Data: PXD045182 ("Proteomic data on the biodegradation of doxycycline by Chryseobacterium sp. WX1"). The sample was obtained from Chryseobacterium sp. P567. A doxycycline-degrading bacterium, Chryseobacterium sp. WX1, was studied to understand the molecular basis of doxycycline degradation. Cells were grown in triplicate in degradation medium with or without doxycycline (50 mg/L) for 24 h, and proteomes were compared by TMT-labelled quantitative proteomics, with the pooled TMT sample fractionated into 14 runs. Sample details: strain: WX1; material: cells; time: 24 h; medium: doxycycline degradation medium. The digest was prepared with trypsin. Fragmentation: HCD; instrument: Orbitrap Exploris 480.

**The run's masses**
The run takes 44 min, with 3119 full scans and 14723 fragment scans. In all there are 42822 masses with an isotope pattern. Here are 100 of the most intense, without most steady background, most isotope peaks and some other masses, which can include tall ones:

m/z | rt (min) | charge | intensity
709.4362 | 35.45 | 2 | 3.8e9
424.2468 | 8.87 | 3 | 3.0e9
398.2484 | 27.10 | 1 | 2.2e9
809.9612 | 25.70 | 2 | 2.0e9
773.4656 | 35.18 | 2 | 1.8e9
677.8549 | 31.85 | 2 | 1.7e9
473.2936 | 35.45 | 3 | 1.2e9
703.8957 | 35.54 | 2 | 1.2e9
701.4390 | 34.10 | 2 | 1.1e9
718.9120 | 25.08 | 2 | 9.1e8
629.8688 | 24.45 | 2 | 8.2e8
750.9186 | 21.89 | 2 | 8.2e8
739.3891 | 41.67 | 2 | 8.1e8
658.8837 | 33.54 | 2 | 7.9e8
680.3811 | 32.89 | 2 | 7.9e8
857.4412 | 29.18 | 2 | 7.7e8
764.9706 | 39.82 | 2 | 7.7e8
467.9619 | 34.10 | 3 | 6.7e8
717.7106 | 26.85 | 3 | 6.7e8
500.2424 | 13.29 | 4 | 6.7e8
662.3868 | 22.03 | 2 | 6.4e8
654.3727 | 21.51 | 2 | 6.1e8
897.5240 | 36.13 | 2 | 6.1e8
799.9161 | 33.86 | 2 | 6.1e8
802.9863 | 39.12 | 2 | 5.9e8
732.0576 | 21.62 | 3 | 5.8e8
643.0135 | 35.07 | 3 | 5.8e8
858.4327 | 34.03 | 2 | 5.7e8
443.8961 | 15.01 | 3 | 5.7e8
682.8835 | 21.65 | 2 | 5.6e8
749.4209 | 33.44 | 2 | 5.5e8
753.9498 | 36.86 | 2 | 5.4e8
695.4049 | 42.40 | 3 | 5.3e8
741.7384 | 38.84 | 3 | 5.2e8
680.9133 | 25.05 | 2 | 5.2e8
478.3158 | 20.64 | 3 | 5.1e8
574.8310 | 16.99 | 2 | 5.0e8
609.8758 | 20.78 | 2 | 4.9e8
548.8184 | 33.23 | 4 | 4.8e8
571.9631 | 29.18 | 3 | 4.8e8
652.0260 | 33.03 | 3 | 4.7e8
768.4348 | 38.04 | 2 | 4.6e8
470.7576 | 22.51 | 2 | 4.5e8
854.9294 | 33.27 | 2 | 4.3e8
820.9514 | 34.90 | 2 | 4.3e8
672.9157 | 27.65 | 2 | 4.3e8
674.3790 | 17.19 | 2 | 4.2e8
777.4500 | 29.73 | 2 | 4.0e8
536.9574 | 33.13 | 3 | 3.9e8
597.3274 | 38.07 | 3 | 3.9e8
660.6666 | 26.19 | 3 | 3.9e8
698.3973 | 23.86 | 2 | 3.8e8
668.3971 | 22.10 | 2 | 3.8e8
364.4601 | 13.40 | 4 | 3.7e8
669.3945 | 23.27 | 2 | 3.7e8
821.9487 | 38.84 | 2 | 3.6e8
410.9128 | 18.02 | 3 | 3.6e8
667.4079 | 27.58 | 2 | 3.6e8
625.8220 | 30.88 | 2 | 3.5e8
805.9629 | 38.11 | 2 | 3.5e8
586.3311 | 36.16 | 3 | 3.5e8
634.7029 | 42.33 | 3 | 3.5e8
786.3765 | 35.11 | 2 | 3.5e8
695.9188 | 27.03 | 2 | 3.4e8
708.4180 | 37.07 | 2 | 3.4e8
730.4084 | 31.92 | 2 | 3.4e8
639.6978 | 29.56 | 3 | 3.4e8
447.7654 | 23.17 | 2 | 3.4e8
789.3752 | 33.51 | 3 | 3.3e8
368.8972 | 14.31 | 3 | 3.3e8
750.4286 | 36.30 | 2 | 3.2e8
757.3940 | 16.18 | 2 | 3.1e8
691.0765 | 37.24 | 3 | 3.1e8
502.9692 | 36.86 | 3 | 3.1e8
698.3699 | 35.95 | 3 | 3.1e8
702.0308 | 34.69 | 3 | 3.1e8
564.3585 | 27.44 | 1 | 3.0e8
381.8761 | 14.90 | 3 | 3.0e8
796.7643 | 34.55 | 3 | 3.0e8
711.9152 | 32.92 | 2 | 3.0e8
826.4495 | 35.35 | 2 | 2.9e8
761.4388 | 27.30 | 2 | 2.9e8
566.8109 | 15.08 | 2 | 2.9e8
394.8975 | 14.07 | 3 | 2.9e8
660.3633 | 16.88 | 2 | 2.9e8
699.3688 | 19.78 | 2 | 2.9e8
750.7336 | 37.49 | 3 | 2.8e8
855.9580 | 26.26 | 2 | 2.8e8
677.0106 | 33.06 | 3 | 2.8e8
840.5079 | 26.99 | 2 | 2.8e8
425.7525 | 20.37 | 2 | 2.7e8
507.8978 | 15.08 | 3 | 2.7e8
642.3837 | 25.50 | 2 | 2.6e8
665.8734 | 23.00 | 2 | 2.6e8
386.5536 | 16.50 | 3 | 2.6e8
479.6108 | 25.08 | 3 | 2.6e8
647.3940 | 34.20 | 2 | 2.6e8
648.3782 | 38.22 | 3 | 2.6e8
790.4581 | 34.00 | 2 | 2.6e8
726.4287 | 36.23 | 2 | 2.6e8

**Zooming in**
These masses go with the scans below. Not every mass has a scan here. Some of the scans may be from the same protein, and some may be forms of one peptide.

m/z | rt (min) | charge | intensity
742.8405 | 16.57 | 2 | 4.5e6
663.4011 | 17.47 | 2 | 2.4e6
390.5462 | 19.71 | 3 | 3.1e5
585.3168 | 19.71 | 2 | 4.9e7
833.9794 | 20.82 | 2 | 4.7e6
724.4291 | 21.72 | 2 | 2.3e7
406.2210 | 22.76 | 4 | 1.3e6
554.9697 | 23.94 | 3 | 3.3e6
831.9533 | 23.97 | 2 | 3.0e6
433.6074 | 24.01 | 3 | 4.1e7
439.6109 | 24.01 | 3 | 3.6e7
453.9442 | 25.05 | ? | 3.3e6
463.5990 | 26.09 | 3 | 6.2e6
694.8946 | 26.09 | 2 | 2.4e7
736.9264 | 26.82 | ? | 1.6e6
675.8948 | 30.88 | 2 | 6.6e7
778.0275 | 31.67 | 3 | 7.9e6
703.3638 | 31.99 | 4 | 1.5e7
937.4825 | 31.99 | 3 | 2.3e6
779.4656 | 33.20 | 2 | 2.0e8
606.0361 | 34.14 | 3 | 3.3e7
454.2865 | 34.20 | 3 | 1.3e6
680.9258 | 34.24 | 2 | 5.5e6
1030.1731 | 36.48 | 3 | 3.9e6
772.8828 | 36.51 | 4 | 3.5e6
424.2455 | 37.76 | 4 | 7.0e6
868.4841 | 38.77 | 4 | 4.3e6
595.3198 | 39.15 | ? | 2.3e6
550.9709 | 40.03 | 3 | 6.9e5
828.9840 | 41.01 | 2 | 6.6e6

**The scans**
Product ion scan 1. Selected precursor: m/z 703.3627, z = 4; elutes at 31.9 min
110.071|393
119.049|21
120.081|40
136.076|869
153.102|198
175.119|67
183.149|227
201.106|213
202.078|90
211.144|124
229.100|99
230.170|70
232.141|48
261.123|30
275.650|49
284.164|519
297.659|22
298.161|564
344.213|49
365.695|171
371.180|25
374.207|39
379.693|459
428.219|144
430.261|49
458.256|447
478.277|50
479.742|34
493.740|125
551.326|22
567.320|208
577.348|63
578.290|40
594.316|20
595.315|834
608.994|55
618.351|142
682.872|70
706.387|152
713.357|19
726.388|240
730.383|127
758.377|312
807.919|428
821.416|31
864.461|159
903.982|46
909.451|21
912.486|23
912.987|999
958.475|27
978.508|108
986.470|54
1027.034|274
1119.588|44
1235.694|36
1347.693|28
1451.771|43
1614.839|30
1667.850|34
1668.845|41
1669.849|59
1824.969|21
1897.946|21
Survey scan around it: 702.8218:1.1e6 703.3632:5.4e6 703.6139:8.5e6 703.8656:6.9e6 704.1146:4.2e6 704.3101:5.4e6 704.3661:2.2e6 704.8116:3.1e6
Potential peptides: {"[+229.1629]-NNHYPMPLYSEGK[+229.1629]DEVFVGR": "99%"}
Matched peaks: 110.071 H immonium; 120.081 F immonium; 136.076 Y immonium; 175.119 y1; 183.149 int PL-CO; 201.106 int PM-CO; 211.144 int PL; 229.100 int PM; 230.170 intact tag; 232.141 y2; 261.123 int YP; 298.161 b3^2+; 344.213 b1; 371.180 b4-NH3^2+; 374.207 int PLY; 379.693 b4^2+; 428.219 b5^2+; 430.261 a2; 458.256 b2; 478.277 y4; 493.740 b6^2+; 567.320 a3; 577.348 y5; 578.290 b3-NH3; 595.315 b3; 608.994 y14^3+; 618.351 y9^2+; 682.872 y10^2+; 706.387 y6; 726.388 y11^2+; 730.383 a4; 758.377 b4; 807.919 y12^2+; 821.416 y7; 864.461 y13^2+; 903.982 y14-H2O^2+; 912.987 y14^2+; 958.475 a6; 978.508 y15^2+; 986.470 b6; 1027.034 y16^2+; 1235.694 y9; 1451.771 y11; 1614.839 y12; 1824.969 y14

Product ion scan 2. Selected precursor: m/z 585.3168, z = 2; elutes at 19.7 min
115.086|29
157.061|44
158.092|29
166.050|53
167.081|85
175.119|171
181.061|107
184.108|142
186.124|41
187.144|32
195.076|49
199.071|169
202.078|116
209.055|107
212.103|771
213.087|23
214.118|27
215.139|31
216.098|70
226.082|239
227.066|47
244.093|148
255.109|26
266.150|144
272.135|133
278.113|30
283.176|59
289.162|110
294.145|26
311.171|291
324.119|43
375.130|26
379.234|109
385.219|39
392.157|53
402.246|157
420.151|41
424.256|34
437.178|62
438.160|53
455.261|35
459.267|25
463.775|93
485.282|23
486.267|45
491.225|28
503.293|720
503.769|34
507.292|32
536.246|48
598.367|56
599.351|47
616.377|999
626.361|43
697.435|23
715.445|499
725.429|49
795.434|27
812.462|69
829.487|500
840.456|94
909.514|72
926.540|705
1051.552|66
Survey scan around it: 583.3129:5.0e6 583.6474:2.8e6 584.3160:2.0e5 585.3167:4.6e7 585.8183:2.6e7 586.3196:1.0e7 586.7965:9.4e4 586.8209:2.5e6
Potential peptides: {"ENPNVLTINR": "99%"}
Matched peaks: 158.092 y1-NH3; 175.119 y1; 184.108 int NP-CO; 186.124 int NV-CO; 187.144 int LT-CO; 212.103 int NP; 214.118 int NV; 215.139 int LT; 216.098 a2; 226.082 b2-H2O; 227.066 b2-NH3; 244.093 b2; 272.135 y2-NH3; 289.162 y2; 311.171 int PNV; 324.119 b3-NH3; 385.219 y3-NH3; 402.246 y3; 424.256 int PNVL; 437.178 b4-H2O; 438.160 b4-NH3; 455.261 y8-NH3^2+; 463.775 y8^2+; 485.282 y4-H2O; 486.267 y4-NH3; 503.293 y4; 536.246 b5-H2O; 598.367 y5-H2O; 599.351 y5-NH3; 616.377 y5; 697.435 y6-H2O; 715.445 y6; 812.462 y7-NH3; 829.487 y7; 909.514 y8-NH3; 926.540 y8

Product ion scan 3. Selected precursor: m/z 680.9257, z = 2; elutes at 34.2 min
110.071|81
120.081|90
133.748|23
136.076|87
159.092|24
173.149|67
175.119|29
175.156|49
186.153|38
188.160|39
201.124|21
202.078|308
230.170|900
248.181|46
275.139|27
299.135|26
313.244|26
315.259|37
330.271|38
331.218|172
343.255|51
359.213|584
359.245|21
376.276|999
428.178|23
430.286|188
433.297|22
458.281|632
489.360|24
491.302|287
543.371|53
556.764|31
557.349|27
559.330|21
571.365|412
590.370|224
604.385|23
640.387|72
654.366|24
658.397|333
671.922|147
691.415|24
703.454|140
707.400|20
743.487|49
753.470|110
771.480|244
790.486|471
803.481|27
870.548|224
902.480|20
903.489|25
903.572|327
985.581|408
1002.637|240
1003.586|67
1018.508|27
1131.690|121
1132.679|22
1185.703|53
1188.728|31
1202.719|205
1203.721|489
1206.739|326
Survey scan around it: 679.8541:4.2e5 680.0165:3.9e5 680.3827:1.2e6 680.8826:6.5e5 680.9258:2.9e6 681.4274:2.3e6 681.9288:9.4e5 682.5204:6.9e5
Potential peptides: {"[+229.1629]-EVISLVDK[+229.1629]": "99%"}
Matched peaks: 201.124 int IS; 230.170 intact tag; 331.218 a1; 359.213 b1; 359.245 y1-NH3; 376.276 y1; 430.286 a2; 458.281 b2; 491.302 y2; 543.371 a3; 571.365 b3; 590.370 y3; 640.387 b4-H2O; 658.397 b4; 671.922 precursor-H2O^2+; 703.454 y4; 743.487 a5; 753.470 b5-H2O; 771.480 b5; 790.486 y5; 870.548 b6; 903.572 y6; 985.581 b7; 1002.637 y7

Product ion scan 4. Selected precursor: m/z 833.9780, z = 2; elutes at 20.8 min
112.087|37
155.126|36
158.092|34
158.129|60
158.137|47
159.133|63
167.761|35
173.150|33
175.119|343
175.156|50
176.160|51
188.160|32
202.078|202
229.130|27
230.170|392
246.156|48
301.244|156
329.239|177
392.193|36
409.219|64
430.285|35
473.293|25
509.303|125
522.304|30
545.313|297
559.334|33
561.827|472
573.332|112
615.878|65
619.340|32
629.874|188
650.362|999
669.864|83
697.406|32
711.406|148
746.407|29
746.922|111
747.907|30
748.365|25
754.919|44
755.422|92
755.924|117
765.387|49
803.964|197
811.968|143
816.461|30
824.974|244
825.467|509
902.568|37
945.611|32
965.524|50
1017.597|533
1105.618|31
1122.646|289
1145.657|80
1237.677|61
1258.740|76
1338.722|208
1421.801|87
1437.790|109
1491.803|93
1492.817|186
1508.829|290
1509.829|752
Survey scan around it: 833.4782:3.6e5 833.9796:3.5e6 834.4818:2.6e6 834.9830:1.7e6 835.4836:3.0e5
Potential peptides: {"[+229.1629]-VTDK[+229.1629]DGAIYAR": "99%"}
Matched peaks: 112.087 R-NH3 immonium; 158.092 y1-NH3; 175.119 y1; 229.130 y2-NH3; 230.170 intact tag; 246.156 y2; 301.244 a1; 329.239 b1; 392.193 y3-NH3; 409.219 y3; 430.285 b2; 473.293 int DK[+229.1629]; 509.303 b5^2+; 522.304 y4; 545.313 b3; 561.827 y8^2+; 573.332 b7^2+; 619.340 y9^2+; 629.874 b8^2+; 650.362 y6; 669.864 y10^2+; 711.406 b9^2+; 746.922 b10^2+; 748.365 y7-NH3; 765.387 y7; 824.974 precursor-H2O^2+; 825.467 precursor-NH3^2+; 902.568 b4; 1017.597 b5; 1105.618 y8-NH3; 1122.646 y8; 1145.657 b7; 1237.677 y9; 1258.740 b8; 1338.722 y10; 1421.801 b9

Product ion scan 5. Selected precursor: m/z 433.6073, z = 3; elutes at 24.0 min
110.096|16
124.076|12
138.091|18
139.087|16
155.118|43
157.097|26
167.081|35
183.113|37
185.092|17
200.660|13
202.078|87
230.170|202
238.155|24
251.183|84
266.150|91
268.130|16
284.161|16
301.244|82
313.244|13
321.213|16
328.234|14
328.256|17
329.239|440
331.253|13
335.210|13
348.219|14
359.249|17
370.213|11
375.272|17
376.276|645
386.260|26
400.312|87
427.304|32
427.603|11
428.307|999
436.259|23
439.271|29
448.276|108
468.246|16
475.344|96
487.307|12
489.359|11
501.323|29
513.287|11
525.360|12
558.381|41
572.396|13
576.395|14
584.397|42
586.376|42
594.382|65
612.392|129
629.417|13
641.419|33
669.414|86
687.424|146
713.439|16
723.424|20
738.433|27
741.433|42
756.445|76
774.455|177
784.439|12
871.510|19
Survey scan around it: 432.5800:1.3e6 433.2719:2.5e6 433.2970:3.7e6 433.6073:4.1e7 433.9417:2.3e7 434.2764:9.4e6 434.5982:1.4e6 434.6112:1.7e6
Potential peptides: {"[+229.1629]-VVPSET[-18.0106]VK[+229.1629]": "85%"}
Matched peaks: 155.118 int T[-18.0106]V-CO; 157.097 int PS-CO; 167.081 int PS-H2O; 183.113 int T[-18.0106]V; 185.092 int PS; 230.170 intact tag; 266.150 int VPS-H2O; 284.161 int VPS; 301.244 a1; 329.239 b1; 335.210 y4-H2O^2+; 359.249 y1-NH3; 376.276 y1; 400.312 a2; 427.603 precursor-H2O^3+; 428.307 b2; 436.259 y6^2+; 475.344 y2; 525.360 b3; 558.381 y3; 584.397 a4; 594.382 b4-H2O; 612.392 b4; 669.414 y4-H2O; 687.424 y4; 713.439 a5; 723.424 b5-H2O; 741.433 b5; 756.445 y5-H2O; 774.455 y5; 871.510 y6

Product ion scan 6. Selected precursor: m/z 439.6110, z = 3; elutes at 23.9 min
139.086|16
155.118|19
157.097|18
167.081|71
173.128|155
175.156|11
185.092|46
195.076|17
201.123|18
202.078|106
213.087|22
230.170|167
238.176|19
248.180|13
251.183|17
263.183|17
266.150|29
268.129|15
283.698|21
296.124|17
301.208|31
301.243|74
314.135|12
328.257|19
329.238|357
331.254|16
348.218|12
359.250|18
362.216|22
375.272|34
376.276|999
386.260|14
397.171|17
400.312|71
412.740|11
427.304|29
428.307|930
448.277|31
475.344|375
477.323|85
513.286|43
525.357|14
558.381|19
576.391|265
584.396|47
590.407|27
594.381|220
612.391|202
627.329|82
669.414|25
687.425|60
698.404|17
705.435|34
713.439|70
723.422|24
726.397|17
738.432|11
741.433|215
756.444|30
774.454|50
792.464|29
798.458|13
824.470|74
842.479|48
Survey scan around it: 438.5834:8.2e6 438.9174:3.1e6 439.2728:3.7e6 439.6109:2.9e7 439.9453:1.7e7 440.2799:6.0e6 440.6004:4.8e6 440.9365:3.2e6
Relative to scan 5, this peptide measures about 18.01 Da heavier. The peaks in common include that scan's b1, b2, b3, b4, b5, y1 and y2. Moved by the same mass: that scan's y3 to 576.391, y4 to 705.435, y5 to 792.464.
Potential peptides: {"[+229.1629]-VVPSETVK[+229.1629]": "99%"}
Matched peaks: 157.097 int PS-CO; 167.081 int PS-H2O; 173.128 int TV-CO; 185.092 int PS; 201.123 int TV; 230.170 intact tag; 238.176 y2^2+; 296.124 int PSE-H2O; 301.243 a1; 314.135 int PSE; 329.238 b1; 359.250 y1-NH3; 376.276 y1; 400.312 a2; 428.307 b2; 475.344 y2; 525.357 b3; 558.381 y3-H2O; 576.391 y3; 584.396 a4; 594.381 b4-H2O; 612.391 b4; 687.425 y4-H2O; 705.435 y4; 713.439 a5; 723.422 b5-H2O; 741.433 b5; 774.454 y5-H2O; 792.464 y5; 824.470 b6-H2O; 842.479 b6

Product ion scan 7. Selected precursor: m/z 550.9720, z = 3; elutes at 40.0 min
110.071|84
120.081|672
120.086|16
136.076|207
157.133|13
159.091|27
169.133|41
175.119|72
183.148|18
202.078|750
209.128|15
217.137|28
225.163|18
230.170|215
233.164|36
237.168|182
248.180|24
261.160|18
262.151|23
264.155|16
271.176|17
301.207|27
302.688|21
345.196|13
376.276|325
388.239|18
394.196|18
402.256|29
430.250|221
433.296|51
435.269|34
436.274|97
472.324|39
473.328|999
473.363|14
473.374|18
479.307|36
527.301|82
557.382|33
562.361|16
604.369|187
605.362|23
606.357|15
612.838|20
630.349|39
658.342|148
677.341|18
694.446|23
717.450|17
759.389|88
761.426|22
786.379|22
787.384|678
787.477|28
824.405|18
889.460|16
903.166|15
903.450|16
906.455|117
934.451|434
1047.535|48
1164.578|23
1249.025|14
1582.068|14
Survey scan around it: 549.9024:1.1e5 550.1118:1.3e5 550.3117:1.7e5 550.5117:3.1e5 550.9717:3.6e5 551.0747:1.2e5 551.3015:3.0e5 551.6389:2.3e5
Potential peptides: {"[+229.1629]-AEPMEFIMPK[+229.1629]": "99%"}
Matched peaks: 120.081 F immonium; 230.170 intact tag; 233.164 int FI-CO; 237.168 y2^2+; 261.160 int FI; 301.207 b1; 302.688 y3^2+; 376.276 y1; 402.256 a2; 430.250 b2; 473.328 y2; 527.301 b3; 604.369 y3; 630.349 a4; 658.342 b4; 717.450 y4; 759.389 a5; 787.384 b5; 906.455 a6; 934.451 b6; 1047.535 b7

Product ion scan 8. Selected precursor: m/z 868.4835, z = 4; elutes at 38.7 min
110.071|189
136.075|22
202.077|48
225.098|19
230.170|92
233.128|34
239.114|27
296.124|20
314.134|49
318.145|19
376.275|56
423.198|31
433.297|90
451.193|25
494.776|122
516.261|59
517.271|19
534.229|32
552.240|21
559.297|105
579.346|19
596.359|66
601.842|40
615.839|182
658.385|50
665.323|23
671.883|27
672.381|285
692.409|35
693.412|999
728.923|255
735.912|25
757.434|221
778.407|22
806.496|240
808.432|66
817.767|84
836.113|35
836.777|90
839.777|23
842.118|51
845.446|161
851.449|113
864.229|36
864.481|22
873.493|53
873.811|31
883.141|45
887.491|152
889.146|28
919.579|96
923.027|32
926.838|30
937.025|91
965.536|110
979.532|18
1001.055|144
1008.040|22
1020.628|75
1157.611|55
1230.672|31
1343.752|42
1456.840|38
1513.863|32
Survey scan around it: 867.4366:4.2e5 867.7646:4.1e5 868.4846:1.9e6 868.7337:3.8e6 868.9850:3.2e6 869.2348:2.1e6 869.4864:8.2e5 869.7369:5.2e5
Potential peptides: {"[+229.1629]-NGDK[+229.1629]DELILGPYVGAPTDHTIIPYGK[+229.1629]": "99%"}
Matched peaks: 110.071 H immonium; 136.075 Y immonium; 230.170 intact tag; 239.114 int HT; 296.124 int PTD-H2O; 314.134 int PTD; 318.145 int GPY; 376.275 y1; 433.297 y2; 451.193 int PTDH; 494.776 b5^2+; 516.261 b3; 552.240 int PTDHT; 559.297 b6^2+; 579.346 y8^2+; 596.359 y3; 615.839 b7^2+; 665.323 int PTDHTI; 672.381 b8^2+; 693.412 y4; 728.923 b9^2+; 735.912 y11^2+; 757.434 b10^2+; 806.496 y5; 817.767 b19^3+; 851.449 b20^3+; 864.229 precursor-NH3^4+; 864.481 precursor-NH3^4+ iso1; 887.491 b12^2+; 889.146 b21^3+; 919.579 y6; 926.838 b22^3+; 937.025 b13^2+; 965.536 b14^2+; 979.532 y16^2+; 1001.055 b15^2+; 1008.040 y17^2+; 1020.628 y7; 1157.611 b18^2+; 1230.672 b7; 1343.752 b8; 1456.840 b9; 1513.863 b10

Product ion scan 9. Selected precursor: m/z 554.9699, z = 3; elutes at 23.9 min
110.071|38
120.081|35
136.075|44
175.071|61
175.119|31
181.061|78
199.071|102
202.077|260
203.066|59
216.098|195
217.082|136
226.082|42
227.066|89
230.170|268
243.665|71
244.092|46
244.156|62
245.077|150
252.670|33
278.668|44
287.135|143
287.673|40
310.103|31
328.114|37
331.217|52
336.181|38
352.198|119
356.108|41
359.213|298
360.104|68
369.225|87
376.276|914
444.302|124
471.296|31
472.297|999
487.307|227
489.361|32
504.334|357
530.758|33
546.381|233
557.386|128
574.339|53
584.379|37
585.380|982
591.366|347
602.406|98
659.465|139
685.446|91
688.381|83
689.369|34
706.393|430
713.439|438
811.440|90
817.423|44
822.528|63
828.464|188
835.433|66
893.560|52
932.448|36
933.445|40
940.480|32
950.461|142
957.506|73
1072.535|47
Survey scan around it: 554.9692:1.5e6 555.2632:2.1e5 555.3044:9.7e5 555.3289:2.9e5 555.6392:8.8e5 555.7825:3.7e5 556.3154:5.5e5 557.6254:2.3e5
Potential peptides: {"[+229.1629]-ELLQN[+0.9840]EDSQK[+229.1629]": "99%"}
Matched peaks: 175.071 int DS-CO; 203.066 int DS; 216.098 int SQ; 217.082 int N[+0.9840]E-CO; 227.066 int N[+0.9840]E-H2O; 230.170 intact tag; 244.092 int QN[+0.9840]; 244.156 y2-NH3^2+; 245.077 int N[+0.9840]E; 252.670 y2^2+; 287.673 y3-NH3^2+; 331.217 a1; 359.213 b1; 360.104 int N[+0.9840]ED; 376.276 y1; 444.302 a2; 472.297 b2; 487.307 y2-NH3; 504.334 y2; 530.758 y7-H2O^2+; 557.386 a3; 574.339 y3-NH3; 585.380 b3; 591.366 y3; 685.446 a4; 688.381 y4-H2O; 689.369 y4-NH3; 706.393 y4; 713.439 b4; 811.440 b5-NH3; 817.423 y5-H2O; 828.464 b5; 835.433 y5; 932.448 y6-H2O; 933.445 y6-H2O iso1; 940.480 b6-NH3; 950.461 y6; 957.506 b6; 1072.535 b7

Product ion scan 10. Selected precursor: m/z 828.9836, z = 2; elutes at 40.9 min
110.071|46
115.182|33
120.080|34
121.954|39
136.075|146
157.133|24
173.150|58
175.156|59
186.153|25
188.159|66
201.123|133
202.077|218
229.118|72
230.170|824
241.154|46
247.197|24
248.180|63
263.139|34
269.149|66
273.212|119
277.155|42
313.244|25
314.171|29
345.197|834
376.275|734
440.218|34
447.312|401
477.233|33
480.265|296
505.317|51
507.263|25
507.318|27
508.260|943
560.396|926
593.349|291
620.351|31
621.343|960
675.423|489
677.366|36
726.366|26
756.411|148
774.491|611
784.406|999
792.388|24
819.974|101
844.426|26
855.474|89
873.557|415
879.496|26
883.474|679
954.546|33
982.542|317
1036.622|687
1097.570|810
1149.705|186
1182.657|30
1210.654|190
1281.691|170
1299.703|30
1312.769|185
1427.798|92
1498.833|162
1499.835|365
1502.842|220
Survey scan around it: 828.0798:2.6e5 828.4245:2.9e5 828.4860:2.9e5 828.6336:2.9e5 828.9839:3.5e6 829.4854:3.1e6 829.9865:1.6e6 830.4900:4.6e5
Potential peptides: {"[+229.1629]-DYIYVVDLAK[+229.1629]": "99%"}
Matched peaks: 136.075 Y immonium; 201.123 int DL-CO; 229.118 int DL; 230.170 intact tag; 263.139 int YV; 277.155 int YI; 314.171 int VVD; 345.197 b1; 376.275 y1; 440.218 int YIY; 447.312 y2; 477.233 int YVVD; 480.265 a2; 508.260 b2; 560.396 y3; 593.349 a3; 621.343 b3; 675.423 y4; 756.411 a4; 774.491 y5; 784.406 b4; 819.974 precursor-H2O^2+; 873.557 y6; 883.474 b5; 954.546 a6; 982.542 b6; 1036.622 y7; 1097.570 b7; 1149.705 y8; 1182.657 a8; 1210.654 b8; 1281.691 b9; 1312.769 y9

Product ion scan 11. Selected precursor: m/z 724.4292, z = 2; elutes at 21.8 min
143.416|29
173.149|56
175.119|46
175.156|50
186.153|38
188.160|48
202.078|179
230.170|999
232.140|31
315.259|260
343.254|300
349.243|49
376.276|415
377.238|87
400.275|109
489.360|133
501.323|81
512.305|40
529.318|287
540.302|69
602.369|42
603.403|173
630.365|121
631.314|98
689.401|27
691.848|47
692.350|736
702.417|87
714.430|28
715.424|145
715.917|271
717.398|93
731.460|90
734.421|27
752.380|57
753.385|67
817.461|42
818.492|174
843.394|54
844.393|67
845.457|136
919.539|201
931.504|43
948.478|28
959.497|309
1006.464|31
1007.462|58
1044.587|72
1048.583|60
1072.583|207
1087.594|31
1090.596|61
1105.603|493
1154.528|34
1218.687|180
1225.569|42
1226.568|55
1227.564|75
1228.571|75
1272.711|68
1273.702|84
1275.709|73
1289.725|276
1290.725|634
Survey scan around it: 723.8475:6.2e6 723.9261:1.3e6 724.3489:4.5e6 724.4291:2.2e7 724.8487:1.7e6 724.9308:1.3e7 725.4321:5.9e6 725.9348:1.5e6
Potential peptides: {"[+229.1629]-IGETSQNIK[+229.1629]": "99%"}
Matched peaks: 230.170 intact tag; 315.259 a1; 343.254 b1; 376.276 y1; 400.275 b2; 489.360 y2; 501.323 a3; 529.318 b3; 602.369 a4; 603.403 y3; 630.365 b4; 689.401 a5; 714.430 y4-NH3; 715.424 precursor-H2O^2+; 715.917 precursor-NH3^2+; 717.398 b5; 731.460 y4; 817.461 a6; 818.492 y5; 845.457 b6; 919.539 y6; 931.504 a7; 959.497 b7; 1044.587 a8; 1048.583 y7; 1072.583 b8; 1087.594 y8-H2O; 1105.603 y8

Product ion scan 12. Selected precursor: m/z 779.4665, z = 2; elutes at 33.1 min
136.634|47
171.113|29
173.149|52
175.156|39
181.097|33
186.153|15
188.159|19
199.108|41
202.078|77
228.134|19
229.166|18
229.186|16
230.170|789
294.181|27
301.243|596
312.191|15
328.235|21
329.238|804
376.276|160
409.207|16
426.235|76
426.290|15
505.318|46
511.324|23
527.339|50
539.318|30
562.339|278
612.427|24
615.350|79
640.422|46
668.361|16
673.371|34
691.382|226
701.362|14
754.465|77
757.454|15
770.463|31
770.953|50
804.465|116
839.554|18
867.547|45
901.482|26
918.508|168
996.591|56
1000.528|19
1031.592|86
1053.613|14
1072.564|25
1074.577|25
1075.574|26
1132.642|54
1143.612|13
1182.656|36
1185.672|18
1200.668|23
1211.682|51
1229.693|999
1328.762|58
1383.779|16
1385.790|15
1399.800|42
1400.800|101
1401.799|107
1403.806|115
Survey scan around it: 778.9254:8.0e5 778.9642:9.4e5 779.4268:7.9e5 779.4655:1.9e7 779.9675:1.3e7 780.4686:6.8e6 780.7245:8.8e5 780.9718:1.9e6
Potential peptides: {"[+229.1629]-VPTLNIEGEK[+229.1629]": "99%"}
Matched peaks: 171.113 int PT-CO; 181.097 int PT-H2O; 199.108 int PT; 228.134 int LN; 230.170 intact tag; 294.181 int PTL-H2O; 301.243 a1; 312.191 int PTL; 329.238 b1; 376.276 y1; 426.235 int PTLN; 426.290 b2; 505.318 y2; 527.339 b3; 539.318 int PTLNI; 562.339 y3; 612.427 a4; 615.350 y9^2+; 640.422 b4; 668.361 int PTLNIE; 673.371 y4-H2O; 691.382 y4; 754.465 b5; 770.463 precursor-H2O^2+; 770.953 precursor-NH3^2+; 804.465 y5; 839.554 a6; 867.547 b6; 901.482 y6-NH3; 918.508 y6; 996.591 b7; 1031.592 y7; 1053.613 b8; 1132.642 y8; 1182.656 b9; 1211.682 y9-H2O; 1229.693 y9

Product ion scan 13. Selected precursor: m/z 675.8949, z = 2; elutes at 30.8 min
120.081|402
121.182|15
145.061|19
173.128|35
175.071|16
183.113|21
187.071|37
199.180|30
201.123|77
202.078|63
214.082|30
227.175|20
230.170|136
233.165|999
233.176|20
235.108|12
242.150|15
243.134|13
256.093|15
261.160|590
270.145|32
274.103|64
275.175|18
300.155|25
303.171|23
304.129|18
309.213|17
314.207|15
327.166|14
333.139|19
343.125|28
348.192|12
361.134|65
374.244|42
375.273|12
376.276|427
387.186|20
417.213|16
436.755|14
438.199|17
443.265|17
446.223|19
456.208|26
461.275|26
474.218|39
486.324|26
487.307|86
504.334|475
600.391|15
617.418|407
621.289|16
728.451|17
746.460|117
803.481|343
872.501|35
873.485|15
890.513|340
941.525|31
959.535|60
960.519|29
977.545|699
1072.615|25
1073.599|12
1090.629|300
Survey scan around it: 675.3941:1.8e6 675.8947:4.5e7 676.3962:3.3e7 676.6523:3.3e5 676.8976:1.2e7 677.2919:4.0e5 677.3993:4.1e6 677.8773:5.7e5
Potential peptides: {"FIISSGELQK[+229.1629]": "99%"}
Matched peaks: 120.081 F immonium; 145.061 int SG; 173.128 int IS-CO; 175.071 int SS; 183.113 int IS-H2O; 187.071 int GE; 199.180 int II-CO; 201.123 int IS; 227.175 int II; 230.170 intact tag; 233.165 a2; 242.150 int LQ; 243.134 int EL; 256.093 int SGE-H2O; 261.160 b2; 274.103 int SGE; 300.155 int GEL; 314.207 int IIS; 361.134 int SSGE; 374.244 b3; 376.276 y1; 387.186 int SGEL; 436.755 y6-H2O^2+; 443.265 b4-H2O; 461.275 b4; 486.324 y2-H2O; 487.307 y2-NH3; 504.334 y2; 600.391 y3-NH3; 617.418 y3; 728.451 y4-H2O; 746.460 y4; 803.481 y5; 872.501 y6-H2O; 873.485 y6-NH3; 890.513 y6; 959.535 y7-H2O; 960.519 y7-NH3; 977.545 y7; 1072.615 y8-H2O; 1073.599 y8-NH3; 1090.629 y8

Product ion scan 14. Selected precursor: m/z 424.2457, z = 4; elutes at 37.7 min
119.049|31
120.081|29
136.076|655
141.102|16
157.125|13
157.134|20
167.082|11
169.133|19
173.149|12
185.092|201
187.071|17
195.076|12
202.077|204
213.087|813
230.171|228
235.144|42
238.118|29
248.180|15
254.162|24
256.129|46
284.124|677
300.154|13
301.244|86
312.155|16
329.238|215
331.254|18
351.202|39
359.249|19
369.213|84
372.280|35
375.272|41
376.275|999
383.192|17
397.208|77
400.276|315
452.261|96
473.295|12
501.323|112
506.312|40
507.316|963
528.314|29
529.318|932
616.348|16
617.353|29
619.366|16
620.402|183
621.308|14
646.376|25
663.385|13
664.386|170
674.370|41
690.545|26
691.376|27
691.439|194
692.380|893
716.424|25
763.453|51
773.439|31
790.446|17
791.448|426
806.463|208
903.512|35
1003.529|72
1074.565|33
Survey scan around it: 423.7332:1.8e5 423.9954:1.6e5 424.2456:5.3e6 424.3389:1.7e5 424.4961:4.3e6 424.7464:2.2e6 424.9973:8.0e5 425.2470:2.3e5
Potential peptides: {"[+229.1629]-VAEYVPDALMK[+229.1629]": "99%"}
Matched peaks: 136.076 Y immonium; 185.092 int PD-CO; 187.071 int DA; 213.087 int PD; 230.171 intact tag; 254.162 y2^2+; 284.124 int PDA; 300.154 int DAL; 301.244 a1; 312.155 int VPD; 329.238 b1; 359.249 y1-NH3; 372.280 a2; 376.275 y1; 383.192 int VPDA; 397.208 int PDAL; 400.276 b2; 452.261 y6^2+; 501.323 a3; 507.316 y2; 529.318 b3; 620.402 y3; 664.386 a4; 674.370 b4-H2O; 691.439 y4; 692.380 b4; 763.453 a5; 773.439 b5-H2O; 791.448 b5; 806.463 y5; 903.512 y6; 1003.529 b7; 1074.565 b8

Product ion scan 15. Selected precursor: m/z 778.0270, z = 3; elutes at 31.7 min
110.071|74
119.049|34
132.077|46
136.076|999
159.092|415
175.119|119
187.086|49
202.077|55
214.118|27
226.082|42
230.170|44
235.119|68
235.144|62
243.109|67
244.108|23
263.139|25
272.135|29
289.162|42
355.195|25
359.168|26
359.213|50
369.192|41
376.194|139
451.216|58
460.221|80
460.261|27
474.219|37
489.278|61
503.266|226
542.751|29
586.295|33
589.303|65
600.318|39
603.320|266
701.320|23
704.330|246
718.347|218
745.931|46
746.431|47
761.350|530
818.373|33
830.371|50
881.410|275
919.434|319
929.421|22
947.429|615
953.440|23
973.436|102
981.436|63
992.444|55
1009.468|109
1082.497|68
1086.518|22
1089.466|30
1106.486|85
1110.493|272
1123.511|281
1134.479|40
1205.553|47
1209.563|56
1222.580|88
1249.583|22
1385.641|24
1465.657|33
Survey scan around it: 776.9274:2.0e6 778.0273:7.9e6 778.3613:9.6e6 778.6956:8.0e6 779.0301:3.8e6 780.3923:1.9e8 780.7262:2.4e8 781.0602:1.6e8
Potential peptides: {"[+229.1629]-ETEN[+0.9840]GWYVNQYDNLSNR": "99%"}
Matched peaks: 136.076 Y immonium; 159.092 W immonium; 175.119 y1; 214.118 int VN; 230.170 intact tag; 235.144 int YV-CO; 243.109 int NQ; 244.108 int GW; 263.139 int YV; 272.135 y2-NH3; 289.162 y2; 359.168 y3-NH3; 359.213 b1; 376.194 y3; 460.261 b2; 489.278 y4; 586.295 y5-NH3; 589.303 b3; 603.320 y5; 701.320 y6-NH3; 704.330 b4; 718.347 y6; 761.350 b5; 881.410 y7; 919.434 a6; 929.421 b6-H2O; 947.429 b6; 992.444 y8-NH3; 1009.468 y8; 1082.497 a7; 1106.486 y9-NH3; 1110.493 b7; 1123.511 y9; 1205.553 y10-NH3; 1209.563 b8; 1222.580 y10; 1385.641 y11

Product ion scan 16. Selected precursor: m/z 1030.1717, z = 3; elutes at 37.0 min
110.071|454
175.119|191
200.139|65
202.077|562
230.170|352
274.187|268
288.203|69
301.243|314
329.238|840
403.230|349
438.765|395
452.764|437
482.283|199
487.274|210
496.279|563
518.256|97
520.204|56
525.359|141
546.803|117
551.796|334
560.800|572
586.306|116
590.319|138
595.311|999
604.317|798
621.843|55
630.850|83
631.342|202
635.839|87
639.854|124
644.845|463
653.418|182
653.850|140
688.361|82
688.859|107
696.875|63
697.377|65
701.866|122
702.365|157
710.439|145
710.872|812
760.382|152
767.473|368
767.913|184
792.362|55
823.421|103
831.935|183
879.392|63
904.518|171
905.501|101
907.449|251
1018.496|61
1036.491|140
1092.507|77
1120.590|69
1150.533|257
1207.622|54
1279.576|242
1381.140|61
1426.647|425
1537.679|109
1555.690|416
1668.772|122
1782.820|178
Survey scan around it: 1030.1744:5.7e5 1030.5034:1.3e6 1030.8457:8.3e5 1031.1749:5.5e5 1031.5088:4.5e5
Potential peptides: {"[+229.1629]-VPVQGGHSESVNIEFENEFELDEVR": "99%"}
Matched peaks: 110.071 H immonium; 175.119 y1; 230.170 intact tag; 274.187 y2; 301.243 a1; 329.238 b1; 403.230 y3; 452.764 b7^2+; 487.274 b8-H2O^2+; 496.279 b8^2+; 518.256 y4; 520.204 int EFEN; 525.359 b3; 551.796 b9-H2O^2+; 560.800 b9^2+; 595.311 b10-H2O^2+; 604.317 b10^2+; 631.342 y5; 644.845 b11-H2O^2+; 653.418 b4; 653.850 b11^2+; 701.866 b12-H2O^2+; 702.365 b12-NH3^2+; 710.439 b5; 710.872 b12^2+; 760.382 y6; 823.421 b14-NH3^2+; 831.935 b14^2+; 904.518 b7; 907.449 y7; 1036.491 y8; 1120.590 b9; 1150.533 y9; 1207.622 b10; 1279.576 y10; 1426.647 y11; 1537.679 y12-H2O; 1555.690 y12; 1668.772 y13; 1782.820 y14

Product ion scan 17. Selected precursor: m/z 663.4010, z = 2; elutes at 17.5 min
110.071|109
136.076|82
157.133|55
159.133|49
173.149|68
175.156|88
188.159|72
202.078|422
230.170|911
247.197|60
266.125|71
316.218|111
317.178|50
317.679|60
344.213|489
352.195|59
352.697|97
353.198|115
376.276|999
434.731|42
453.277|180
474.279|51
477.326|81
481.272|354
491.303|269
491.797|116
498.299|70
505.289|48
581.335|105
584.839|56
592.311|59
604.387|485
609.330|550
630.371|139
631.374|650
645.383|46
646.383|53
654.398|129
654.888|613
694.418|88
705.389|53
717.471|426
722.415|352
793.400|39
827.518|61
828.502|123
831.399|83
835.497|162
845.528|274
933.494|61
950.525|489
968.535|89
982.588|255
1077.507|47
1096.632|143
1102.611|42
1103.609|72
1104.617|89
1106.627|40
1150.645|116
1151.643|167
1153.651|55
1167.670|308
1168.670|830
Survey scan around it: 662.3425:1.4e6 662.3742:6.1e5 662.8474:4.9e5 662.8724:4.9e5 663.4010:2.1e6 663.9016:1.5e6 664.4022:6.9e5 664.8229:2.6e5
Potential peptides: {"[+229.1629]-NHQILDK[+229.1629]": "99%"}
Matched peaks: 110.071 H immonium; 230.170 intact tag; 266.125 int HQ; 316.218 a1; 344.213 b1; 353.198 b4-NH3^2+; 376.276 y1; 453.277 a2; 474.279 y2-NH3; 481.272 b2; 491.303 y2; 491.797 y6^2+; 581.335 a3; 604.387 y3; 609.330 b3; 654.398 precursor-H2O^2+; 654.888 precursor-NH3^2+; 694.418 a4; 705.389 b4-NH3; 717.471 y4; 722.415 b4; 827.518 y5-H2O; 828.502 y5-NH3; 835.497 b5; 845.528 y5; 933.494 b6-NH3; 950.525 b6; 982.588 y6

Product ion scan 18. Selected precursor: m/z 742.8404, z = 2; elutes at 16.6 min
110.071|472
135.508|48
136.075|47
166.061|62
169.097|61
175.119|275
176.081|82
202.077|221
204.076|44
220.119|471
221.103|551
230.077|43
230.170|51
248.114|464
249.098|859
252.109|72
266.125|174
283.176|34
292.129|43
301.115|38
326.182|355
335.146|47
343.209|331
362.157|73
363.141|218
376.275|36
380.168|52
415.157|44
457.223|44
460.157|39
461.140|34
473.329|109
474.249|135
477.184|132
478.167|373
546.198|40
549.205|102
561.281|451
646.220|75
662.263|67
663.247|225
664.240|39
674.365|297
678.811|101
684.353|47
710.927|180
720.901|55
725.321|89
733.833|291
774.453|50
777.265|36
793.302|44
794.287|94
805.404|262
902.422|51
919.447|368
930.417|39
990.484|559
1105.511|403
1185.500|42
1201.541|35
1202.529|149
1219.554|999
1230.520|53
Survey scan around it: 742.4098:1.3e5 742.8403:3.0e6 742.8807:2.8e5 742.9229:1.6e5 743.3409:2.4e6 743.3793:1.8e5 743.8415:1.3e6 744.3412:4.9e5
Potential peptides: {"QHNDANMISMPAR": "99%"}
Matched peaks: 110.071 H immonium; 169.097 int PA; 175.119 y1; 230.077 int ND; 248.114 b2-H2O; 249.098 b2-NH3; 252.109 int HN; 266.125 b2; 301.115 int NDA; 326.182 y3-NH3; 343.209 y3; 362.157 b3-H2O; 363.141 b3-NH3; 380.168 b3; 415.157 int NDAN; 457.223 y4-NH3; 474.249 y4; 477.184 b4-H2O; 478.167 b4-NH3; 549.205 b5-NH3; 561.281 y5; 662.263 b6-H2O; 663.247 b6-NH3; 674.365 y6; 678.811 y12^2+; 733.833 precursor-H2O^2+; 793.302 b7-H2O; 794.287 b7-NH3; 805.404 y7; 902.422 y8-NH3; 919.447 y8; 990.484 y9; 1105.511 y10; 1201.541 y11-H2O; 1202.529 y11-NH3; 1219.554 y11

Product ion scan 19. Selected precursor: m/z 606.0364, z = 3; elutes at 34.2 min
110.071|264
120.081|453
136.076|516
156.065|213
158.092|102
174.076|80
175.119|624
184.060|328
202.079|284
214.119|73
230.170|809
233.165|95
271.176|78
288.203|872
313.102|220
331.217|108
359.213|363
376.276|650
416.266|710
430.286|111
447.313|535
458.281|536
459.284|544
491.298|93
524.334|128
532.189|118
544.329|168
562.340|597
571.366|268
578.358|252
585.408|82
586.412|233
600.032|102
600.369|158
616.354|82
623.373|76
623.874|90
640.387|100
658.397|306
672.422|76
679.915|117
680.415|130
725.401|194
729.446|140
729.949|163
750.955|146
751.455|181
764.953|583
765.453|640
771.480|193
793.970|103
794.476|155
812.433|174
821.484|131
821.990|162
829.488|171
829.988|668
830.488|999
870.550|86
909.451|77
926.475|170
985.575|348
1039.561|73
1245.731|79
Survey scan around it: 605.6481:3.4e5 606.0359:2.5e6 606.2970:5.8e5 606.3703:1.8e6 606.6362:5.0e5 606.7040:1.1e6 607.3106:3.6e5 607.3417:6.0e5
Relative to scan 3, the neutral mass is about 455.25 Da heavier. Recurring here: that scan's b1, b2, b3, b4, b5, b6 and b7. Shifted by that mass: scan 3's y5 to 1245.731 (y9 here).
Potential peptides: {"[+229.1629]-EVISLVDK[+229.1629]GELR": "99%"}
Matched peaks: 158.092 y1-NH3; 175.119 y1; 230.170 intact tag; 271.176 y2-NH3; 288.203 y2; 331.217 a1; 359.213 b1; 416.266 y5^2+; 430.286 a2; 458.281 b2; 544.329 int K[+229.1629]GE; 571.366 b3; 600.032 precursor-H2O^3+; 600.369 precursor-H2O^3+ iso1; 623.373 y9^2+; 623.874 y9^2+ iso1; 640.387 b4-H2O; 658.397 b4; 679.915 y10^2+; 680.415 y10^2+ iso1; 729.446 y11^2+; 729.949 y11^2+ iso1; 764.953 b10^2+; 765.453 b10^2+ iso1; 771.480 b5; 870.550 b6; 985.575 b7; 1245.731 y9

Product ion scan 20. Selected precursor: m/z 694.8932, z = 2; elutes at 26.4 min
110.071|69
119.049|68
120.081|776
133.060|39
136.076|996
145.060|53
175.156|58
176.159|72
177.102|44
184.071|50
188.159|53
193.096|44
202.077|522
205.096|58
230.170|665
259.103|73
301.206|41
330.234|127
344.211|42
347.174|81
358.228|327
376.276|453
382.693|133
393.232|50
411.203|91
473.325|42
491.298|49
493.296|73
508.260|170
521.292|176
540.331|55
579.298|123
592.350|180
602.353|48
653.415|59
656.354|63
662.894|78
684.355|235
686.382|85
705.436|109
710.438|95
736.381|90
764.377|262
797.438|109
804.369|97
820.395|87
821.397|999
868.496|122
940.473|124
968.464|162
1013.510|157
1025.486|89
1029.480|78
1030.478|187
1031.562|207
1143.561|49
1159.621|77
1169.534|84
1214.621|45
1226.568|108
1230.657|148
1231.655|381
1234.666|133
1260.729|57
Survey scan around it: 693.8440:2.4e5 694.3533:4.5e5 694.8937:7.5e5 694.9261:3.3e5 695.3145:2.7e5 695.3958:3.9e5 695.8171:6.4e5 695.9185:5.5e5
Potential peptides: {"[+229.1629]-QYYITDK[+229.1629]": "99%"}
Matched peaks: 136.076 Y immonium; 230.170 intact tag; 330.234 a1; 358.228 b1; 376.276 y1; 491.298 y2; 493.296 a2; 521.292 b2; 592.350 y3; 656.354 a3; 684.355 b3; 686.382 precursor-NH3^2+; 705.436 y4; 797.438 b4; 868.496 y5; 1013.510 b6; 1031.562 y6

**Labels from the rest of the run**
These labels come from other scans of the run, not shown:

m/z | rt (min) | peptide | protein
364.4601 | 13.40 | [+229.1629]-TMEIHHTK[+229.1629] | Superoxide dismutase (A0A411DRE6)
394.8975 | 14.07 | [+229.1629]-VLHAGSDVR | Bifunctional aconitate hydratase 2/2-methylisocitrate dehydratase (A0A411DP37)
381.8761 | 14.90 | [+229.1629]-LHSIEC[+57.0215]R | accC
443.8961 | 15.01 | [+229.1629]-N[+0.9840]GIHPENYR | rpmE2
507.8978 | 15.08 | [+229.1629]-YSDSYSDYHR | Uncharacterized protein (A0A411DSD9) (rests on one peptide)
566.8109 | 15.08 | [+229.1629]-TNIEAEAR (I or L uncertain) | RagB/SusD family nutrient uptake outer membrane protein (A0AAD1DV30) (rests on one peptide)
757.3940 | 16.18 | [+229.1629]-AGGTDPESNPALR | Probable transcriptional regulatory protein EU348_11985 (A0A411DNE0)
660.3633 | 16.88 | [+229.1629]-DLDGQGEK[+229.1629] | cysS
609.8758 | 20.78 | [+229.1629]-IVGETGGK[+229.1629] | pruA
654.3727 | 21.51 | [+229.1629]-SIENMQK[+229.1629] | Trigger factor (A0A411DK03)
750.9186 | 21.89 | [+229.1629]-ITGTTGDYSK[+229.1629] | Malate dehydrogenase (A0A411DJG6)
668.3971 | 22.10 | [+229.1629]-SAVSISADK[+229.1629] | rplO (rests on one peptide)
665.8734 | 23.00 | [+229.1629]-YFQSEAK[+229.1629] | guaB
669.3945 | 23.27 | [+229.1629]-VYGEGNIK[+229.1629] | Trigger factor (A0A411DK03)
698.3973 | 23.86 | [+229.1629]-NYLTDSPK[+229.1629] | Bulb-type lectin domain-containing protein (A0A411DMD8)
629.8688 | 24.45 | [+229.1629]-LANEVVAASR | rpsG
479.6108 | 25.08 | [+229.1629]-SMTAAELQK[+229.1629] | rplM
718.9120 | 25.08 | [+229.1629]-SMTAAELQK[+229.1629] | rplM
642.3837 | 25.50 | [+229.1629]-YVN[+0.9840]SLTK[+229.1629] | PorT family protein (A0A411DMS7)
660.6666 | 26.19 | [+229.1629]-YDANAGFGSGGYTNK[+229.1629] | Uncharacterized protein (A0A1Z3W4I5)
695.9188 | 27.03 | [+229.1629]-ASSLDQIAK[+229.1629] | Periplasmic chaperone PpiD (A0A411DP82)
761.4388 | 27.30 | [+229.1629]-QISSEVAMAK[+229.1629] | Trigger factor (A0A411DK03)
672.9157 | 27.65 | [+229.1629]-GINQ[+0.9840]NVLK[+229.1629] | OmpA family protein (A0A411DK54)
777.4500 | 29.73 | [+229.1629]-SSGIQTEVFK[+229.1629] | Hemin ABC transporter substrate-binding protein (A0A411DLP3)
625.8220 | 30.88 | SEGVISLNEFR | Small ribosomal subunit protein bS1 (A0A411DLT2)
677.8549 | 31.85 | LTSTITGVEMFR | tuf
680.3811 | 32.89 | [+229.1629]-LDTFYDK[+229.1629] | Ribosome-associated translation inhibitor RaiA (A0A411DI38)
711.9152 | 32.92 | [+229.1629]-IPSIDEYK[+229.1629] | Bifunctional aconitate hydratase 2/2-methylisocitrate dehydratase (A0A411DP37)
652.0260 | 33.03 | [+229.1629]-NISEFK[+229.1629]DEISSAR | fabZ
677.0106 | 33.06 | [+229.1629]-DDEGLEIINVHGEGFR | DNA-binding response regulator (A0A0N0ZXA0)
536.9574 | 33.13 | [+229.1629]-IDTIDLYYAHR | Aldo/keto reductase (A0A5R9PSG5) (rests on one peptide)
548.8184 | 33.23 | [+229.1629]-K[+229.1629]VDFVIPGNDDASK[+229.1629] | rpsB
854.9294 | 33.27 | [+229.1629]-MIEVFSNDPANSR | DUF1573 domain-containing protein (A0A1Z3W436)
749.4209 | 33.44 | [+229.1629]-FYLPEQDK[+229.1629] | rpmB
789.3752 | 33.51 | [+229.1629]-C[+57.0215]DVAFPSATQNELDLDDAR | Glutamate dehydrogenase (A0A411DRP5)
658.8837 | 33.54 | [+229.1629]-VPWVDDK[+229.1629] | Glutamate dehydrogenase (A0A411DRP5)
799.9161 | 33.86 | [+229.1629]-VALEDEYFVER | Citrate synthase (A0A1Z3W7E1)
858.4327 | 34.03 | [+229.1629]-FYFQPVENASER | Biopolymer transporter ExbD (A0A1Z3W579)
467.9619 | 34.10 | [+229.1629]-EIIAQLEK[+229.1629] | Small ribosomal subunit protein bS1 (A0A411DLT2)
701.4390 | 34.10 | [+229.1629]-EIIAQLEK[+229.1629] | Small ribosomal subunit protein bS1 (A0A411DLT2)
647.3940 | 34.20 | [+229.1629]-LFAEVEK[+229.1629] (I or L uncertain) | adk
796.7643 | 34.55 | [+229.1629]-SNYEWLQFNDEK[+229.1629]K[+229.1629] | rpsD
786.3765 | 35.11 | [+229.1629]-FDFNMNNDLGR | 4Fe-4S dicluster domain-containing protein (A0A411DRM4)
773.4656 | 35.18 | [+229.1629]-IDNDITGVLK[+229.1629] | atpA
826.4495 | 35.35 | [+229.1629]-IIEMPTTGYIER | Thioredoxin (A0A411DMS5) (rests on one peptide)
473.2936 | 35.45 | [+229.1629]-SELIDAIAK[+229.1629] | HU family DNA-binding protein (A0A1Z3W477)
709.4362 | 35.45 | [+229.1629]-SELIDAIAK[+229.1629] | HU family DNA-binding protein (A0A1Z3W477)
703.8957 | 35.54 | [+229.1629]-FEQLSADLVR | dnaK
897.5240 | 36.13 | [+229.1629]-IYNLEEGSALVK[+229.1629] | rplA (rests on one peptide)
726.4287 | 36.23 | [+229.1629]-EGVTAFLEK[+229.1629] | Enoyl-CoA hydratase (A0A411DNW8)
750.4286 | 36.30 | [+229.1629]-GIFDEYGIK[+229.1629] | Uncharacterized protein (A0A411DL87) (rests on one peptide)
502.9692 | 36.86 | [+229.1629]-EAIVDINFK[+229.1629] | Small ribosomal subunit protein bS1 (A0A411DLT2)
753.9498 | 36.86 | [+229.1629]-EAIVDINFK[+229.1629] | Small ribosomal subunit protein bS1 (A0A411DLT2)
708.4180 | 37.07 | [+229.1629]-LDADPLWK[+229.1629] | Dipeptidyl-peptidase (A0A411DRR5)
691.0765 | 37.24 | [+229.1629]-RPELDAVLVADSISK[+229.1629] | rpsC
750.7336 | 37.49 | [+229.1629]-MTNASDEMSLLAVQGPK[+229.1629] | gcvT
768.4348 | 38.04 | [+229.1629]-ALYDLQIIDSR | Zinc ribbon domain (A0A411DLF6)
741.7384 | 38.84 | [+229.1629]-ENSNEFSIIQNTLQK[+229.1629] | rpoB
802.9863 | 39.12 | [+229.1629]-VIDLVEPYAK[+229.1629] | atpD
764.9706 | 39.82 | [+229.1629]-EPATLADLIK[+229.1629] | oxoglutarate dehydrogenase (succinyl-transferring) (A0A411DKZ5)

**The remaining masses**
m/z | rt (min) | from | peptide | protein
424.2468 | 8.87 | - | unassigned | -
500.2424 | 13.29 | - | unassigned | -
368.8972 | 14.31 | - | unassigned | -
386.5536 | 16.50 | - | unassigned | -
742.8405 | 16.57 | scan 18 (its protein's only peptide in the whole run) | QHNDANMISMPAR | rpiB (rests on one peptide)
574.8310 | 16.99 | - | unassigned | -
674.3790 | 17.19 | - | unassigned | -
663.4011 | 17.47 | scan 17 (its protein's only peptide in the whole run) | [+229.1629]-NHQILDK[+229.1629] | Acyl transferase (A0A0N0IU36) (rests on one peptide)
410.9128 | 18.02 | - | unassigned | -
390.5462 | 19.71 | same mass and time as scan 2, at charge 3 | ENPNVLTINR | dnaN
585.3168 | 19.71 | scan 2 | ENPNVLTINR | dnaN
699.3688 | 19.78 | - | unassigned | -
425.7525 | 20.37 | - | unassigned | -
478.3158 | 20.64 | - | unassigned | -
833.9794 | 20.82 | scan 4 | [+229.1629]-VTDK[+229.1629]DGAIYAR | Pyridoxal-phosphate dependent enzyme (A0A411DJ69)
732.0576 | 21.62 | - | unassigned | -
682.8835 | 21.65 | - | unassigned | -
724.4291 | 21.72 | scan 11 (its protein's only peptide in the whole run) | [+229.1629]-IGETSQNIK[+229.1629] | AAA family ATPase (A0A411DLA8) (rests on one peptide)
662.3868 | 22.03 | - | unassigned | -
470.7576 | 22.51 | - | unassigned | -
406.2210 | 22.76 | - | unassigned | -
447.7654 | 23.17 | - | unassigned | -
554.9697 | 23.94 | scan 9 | [+229.1629]-ELLQN[+0.9840]EDSQK[+229.1629] | 2,3,4,5-tetrahydropyridine-2,6-dicarboxylate N-succinyltransferase (A0A411DTN9)
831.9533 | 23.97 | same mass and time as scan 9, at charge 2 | [+229.1629]-ELLQN[+0.9840]EDSQK[+229.1629] | 2,3,4,5-tetrahydropyridine-2,6-dicarboxylate N-succinyltransferase (A0A411DTN9)
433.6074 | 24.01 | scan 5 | [+229.1629]-VVPSET[-18.0106]VK[+229.1629] | VWA domain-containing protein (A0A411DND8)
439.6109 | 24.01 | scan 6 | [+229.1629]-VVPSETVK[+229.1629] | VWA domain-containing protein (A0A411DND8)
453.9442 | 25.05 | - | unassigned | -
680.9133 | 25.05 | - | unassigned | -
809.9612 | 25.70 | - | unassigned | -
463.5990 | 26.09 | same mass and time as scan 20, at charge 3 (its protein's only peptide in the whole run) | [+229.1629]-QYYITDK[+229.1629] | ArsR family transcriptional regulator (A0A0N0IXS8) (rests on one peptide)
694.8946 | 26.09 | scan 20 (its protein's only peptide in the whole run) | [+229.1629]-QYYITDK[+229.1629] | ArsR family transcriptional regulator (A0A0N0IXS8) (rests on one peptide)
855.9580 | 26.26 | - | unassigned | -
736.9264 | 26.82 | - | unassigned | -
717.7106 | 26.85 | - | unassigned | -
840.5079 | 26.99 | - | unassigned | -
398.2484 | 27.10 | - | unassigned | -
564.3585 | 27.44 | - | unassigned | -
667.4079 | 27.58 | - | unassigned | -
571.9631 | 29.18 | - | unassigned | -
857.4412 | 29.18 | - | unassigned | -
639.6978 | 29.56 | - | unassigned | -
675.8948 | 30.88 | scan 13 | FIISSGELQK[+229.1629] | dnaN
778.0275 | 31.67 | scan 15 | [+229.1629]-ETEN[+0.9840]GWYVNQYDNLSNR | Pyridoxal-phosphate dependent enzyme (A0A411DJ69)
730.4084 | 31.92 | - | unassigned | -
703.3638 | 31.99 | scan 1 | [+229.1629]-NNHYPMPLYSEGK[+229.1629]DEVFVGR | asd
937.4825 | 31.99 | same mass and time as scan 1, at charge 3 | [+229.1629]-NNHYPMPLYSEGK[+229.1629]DEVFVGR | asd
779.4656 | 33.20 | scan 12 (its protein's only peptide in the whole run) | [+229.1629]-VPTLNIEGEK[+229.1629] | META domain-containing protein (A0A411DMH5) (rests on one peptide)
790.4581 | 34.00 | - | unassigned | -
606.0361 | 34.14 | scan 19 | [+229.1629]-EVISLVDK[+229.1629]GELR | 2,3,4,5-tetrahydropyridine-2,6-dicarboxylate N-succinyltransferase (A0A411DTN9)
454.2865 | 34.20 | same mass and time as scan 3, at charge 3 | [+229.1629]-EVISLVDK[+229.1629] | 2,3,4,5-tetrahydropyridine-2,6-dicarboxylate N-succinyltransferase (A0A411DTN9)
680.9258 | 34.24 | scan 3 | [+229.1629]-EVISLVDK[+229.1629] | 2,3,4,5-tetrahydropyridine-2,6-dicarboxylate N-succinyltransferase (A0A411DTN9)
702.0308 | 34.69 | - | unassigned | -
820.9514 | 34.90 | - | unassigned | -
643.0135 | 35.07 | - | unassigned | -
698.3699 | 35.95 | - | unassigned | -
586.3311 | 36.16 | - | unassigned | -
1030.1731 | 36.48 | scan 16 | [+229.1629]-VPVQGGHSESVNIEFENEFELDEVR | asd
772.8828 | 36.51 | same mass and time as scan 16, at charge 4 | [+229.1629]-VPVQGGHSESVNIEFENEFELDEVR | asd
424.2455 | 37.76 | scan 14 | [+229.1629]-VAEYVPDALMK[+229.1629] | VWA domain-containing protein (A0A411DND8)
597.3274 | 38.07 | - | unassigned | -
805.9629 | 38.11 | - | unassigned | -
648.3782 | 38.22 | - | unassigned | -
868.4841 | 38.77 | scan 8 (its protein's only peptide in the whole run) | [+229.1629]-NGDK[+229.1629]DELILGPYVGAPTDHTIIPYGK[+229.1629] | GAF domain-containing protein (A0A1Z3VXK0) (rests on one peptide)
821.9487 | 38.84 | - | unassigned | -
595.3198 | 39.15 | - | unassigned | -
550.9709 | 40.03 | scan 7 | [+229.1629]-AEPMEFIMPK[+229.1629] | dnaN
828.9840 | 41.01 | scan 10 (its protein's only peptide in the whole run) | [+229.1629]-DYIYVVDLAK[+229.1629] | galE (rests on one peptide)
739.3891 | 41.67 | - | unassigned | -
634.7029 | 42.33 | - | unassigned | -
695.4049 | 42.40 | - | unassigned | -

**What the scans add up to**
- Scans 1 and 16: 2 peptides of Aspartate-semialdehyde dehydrogenase (asd, A0AAD0YXN7, Chryseobacterium indologenes). These scans cover residues 229-253 and 270-289 of its 330 residues.
- Scans 2, 7 and 13: 3 peptides of Beta sliding clamp (dnaN, A0A1Z3W2L5, Chryseobacterium indologenes). These scans cover residues 3-12, 192-201 and 255-264 of its 376 residues.
- Scans 3, 9 and 19: 3 peptides of 2,3,4,5-tetrahydropyridine-2,6-dicarboxylate N-succinyltransferase (EU348_22280, A0A411DTN9, Chryseobacterium indologenes). These scans cover residues 15-24 and 28-39 of its 270 residues.
- Scans 4 and 15: 2 peptides of Pyridoxal-phosphate dependent enzyme (EU348_04150, A0A411DJ69, Chryseobacterium indologenes). These scans cover residues 139-155 and 255-265 of its 330 residues.
- Scans 5, 6 and 14: 2 peptides of VWA domain-containing protein (EU348_11680, A0A411DND8, Chryseobacterium indologenes). These scans cover residues 97-107 and 741-748 of its 801 residues.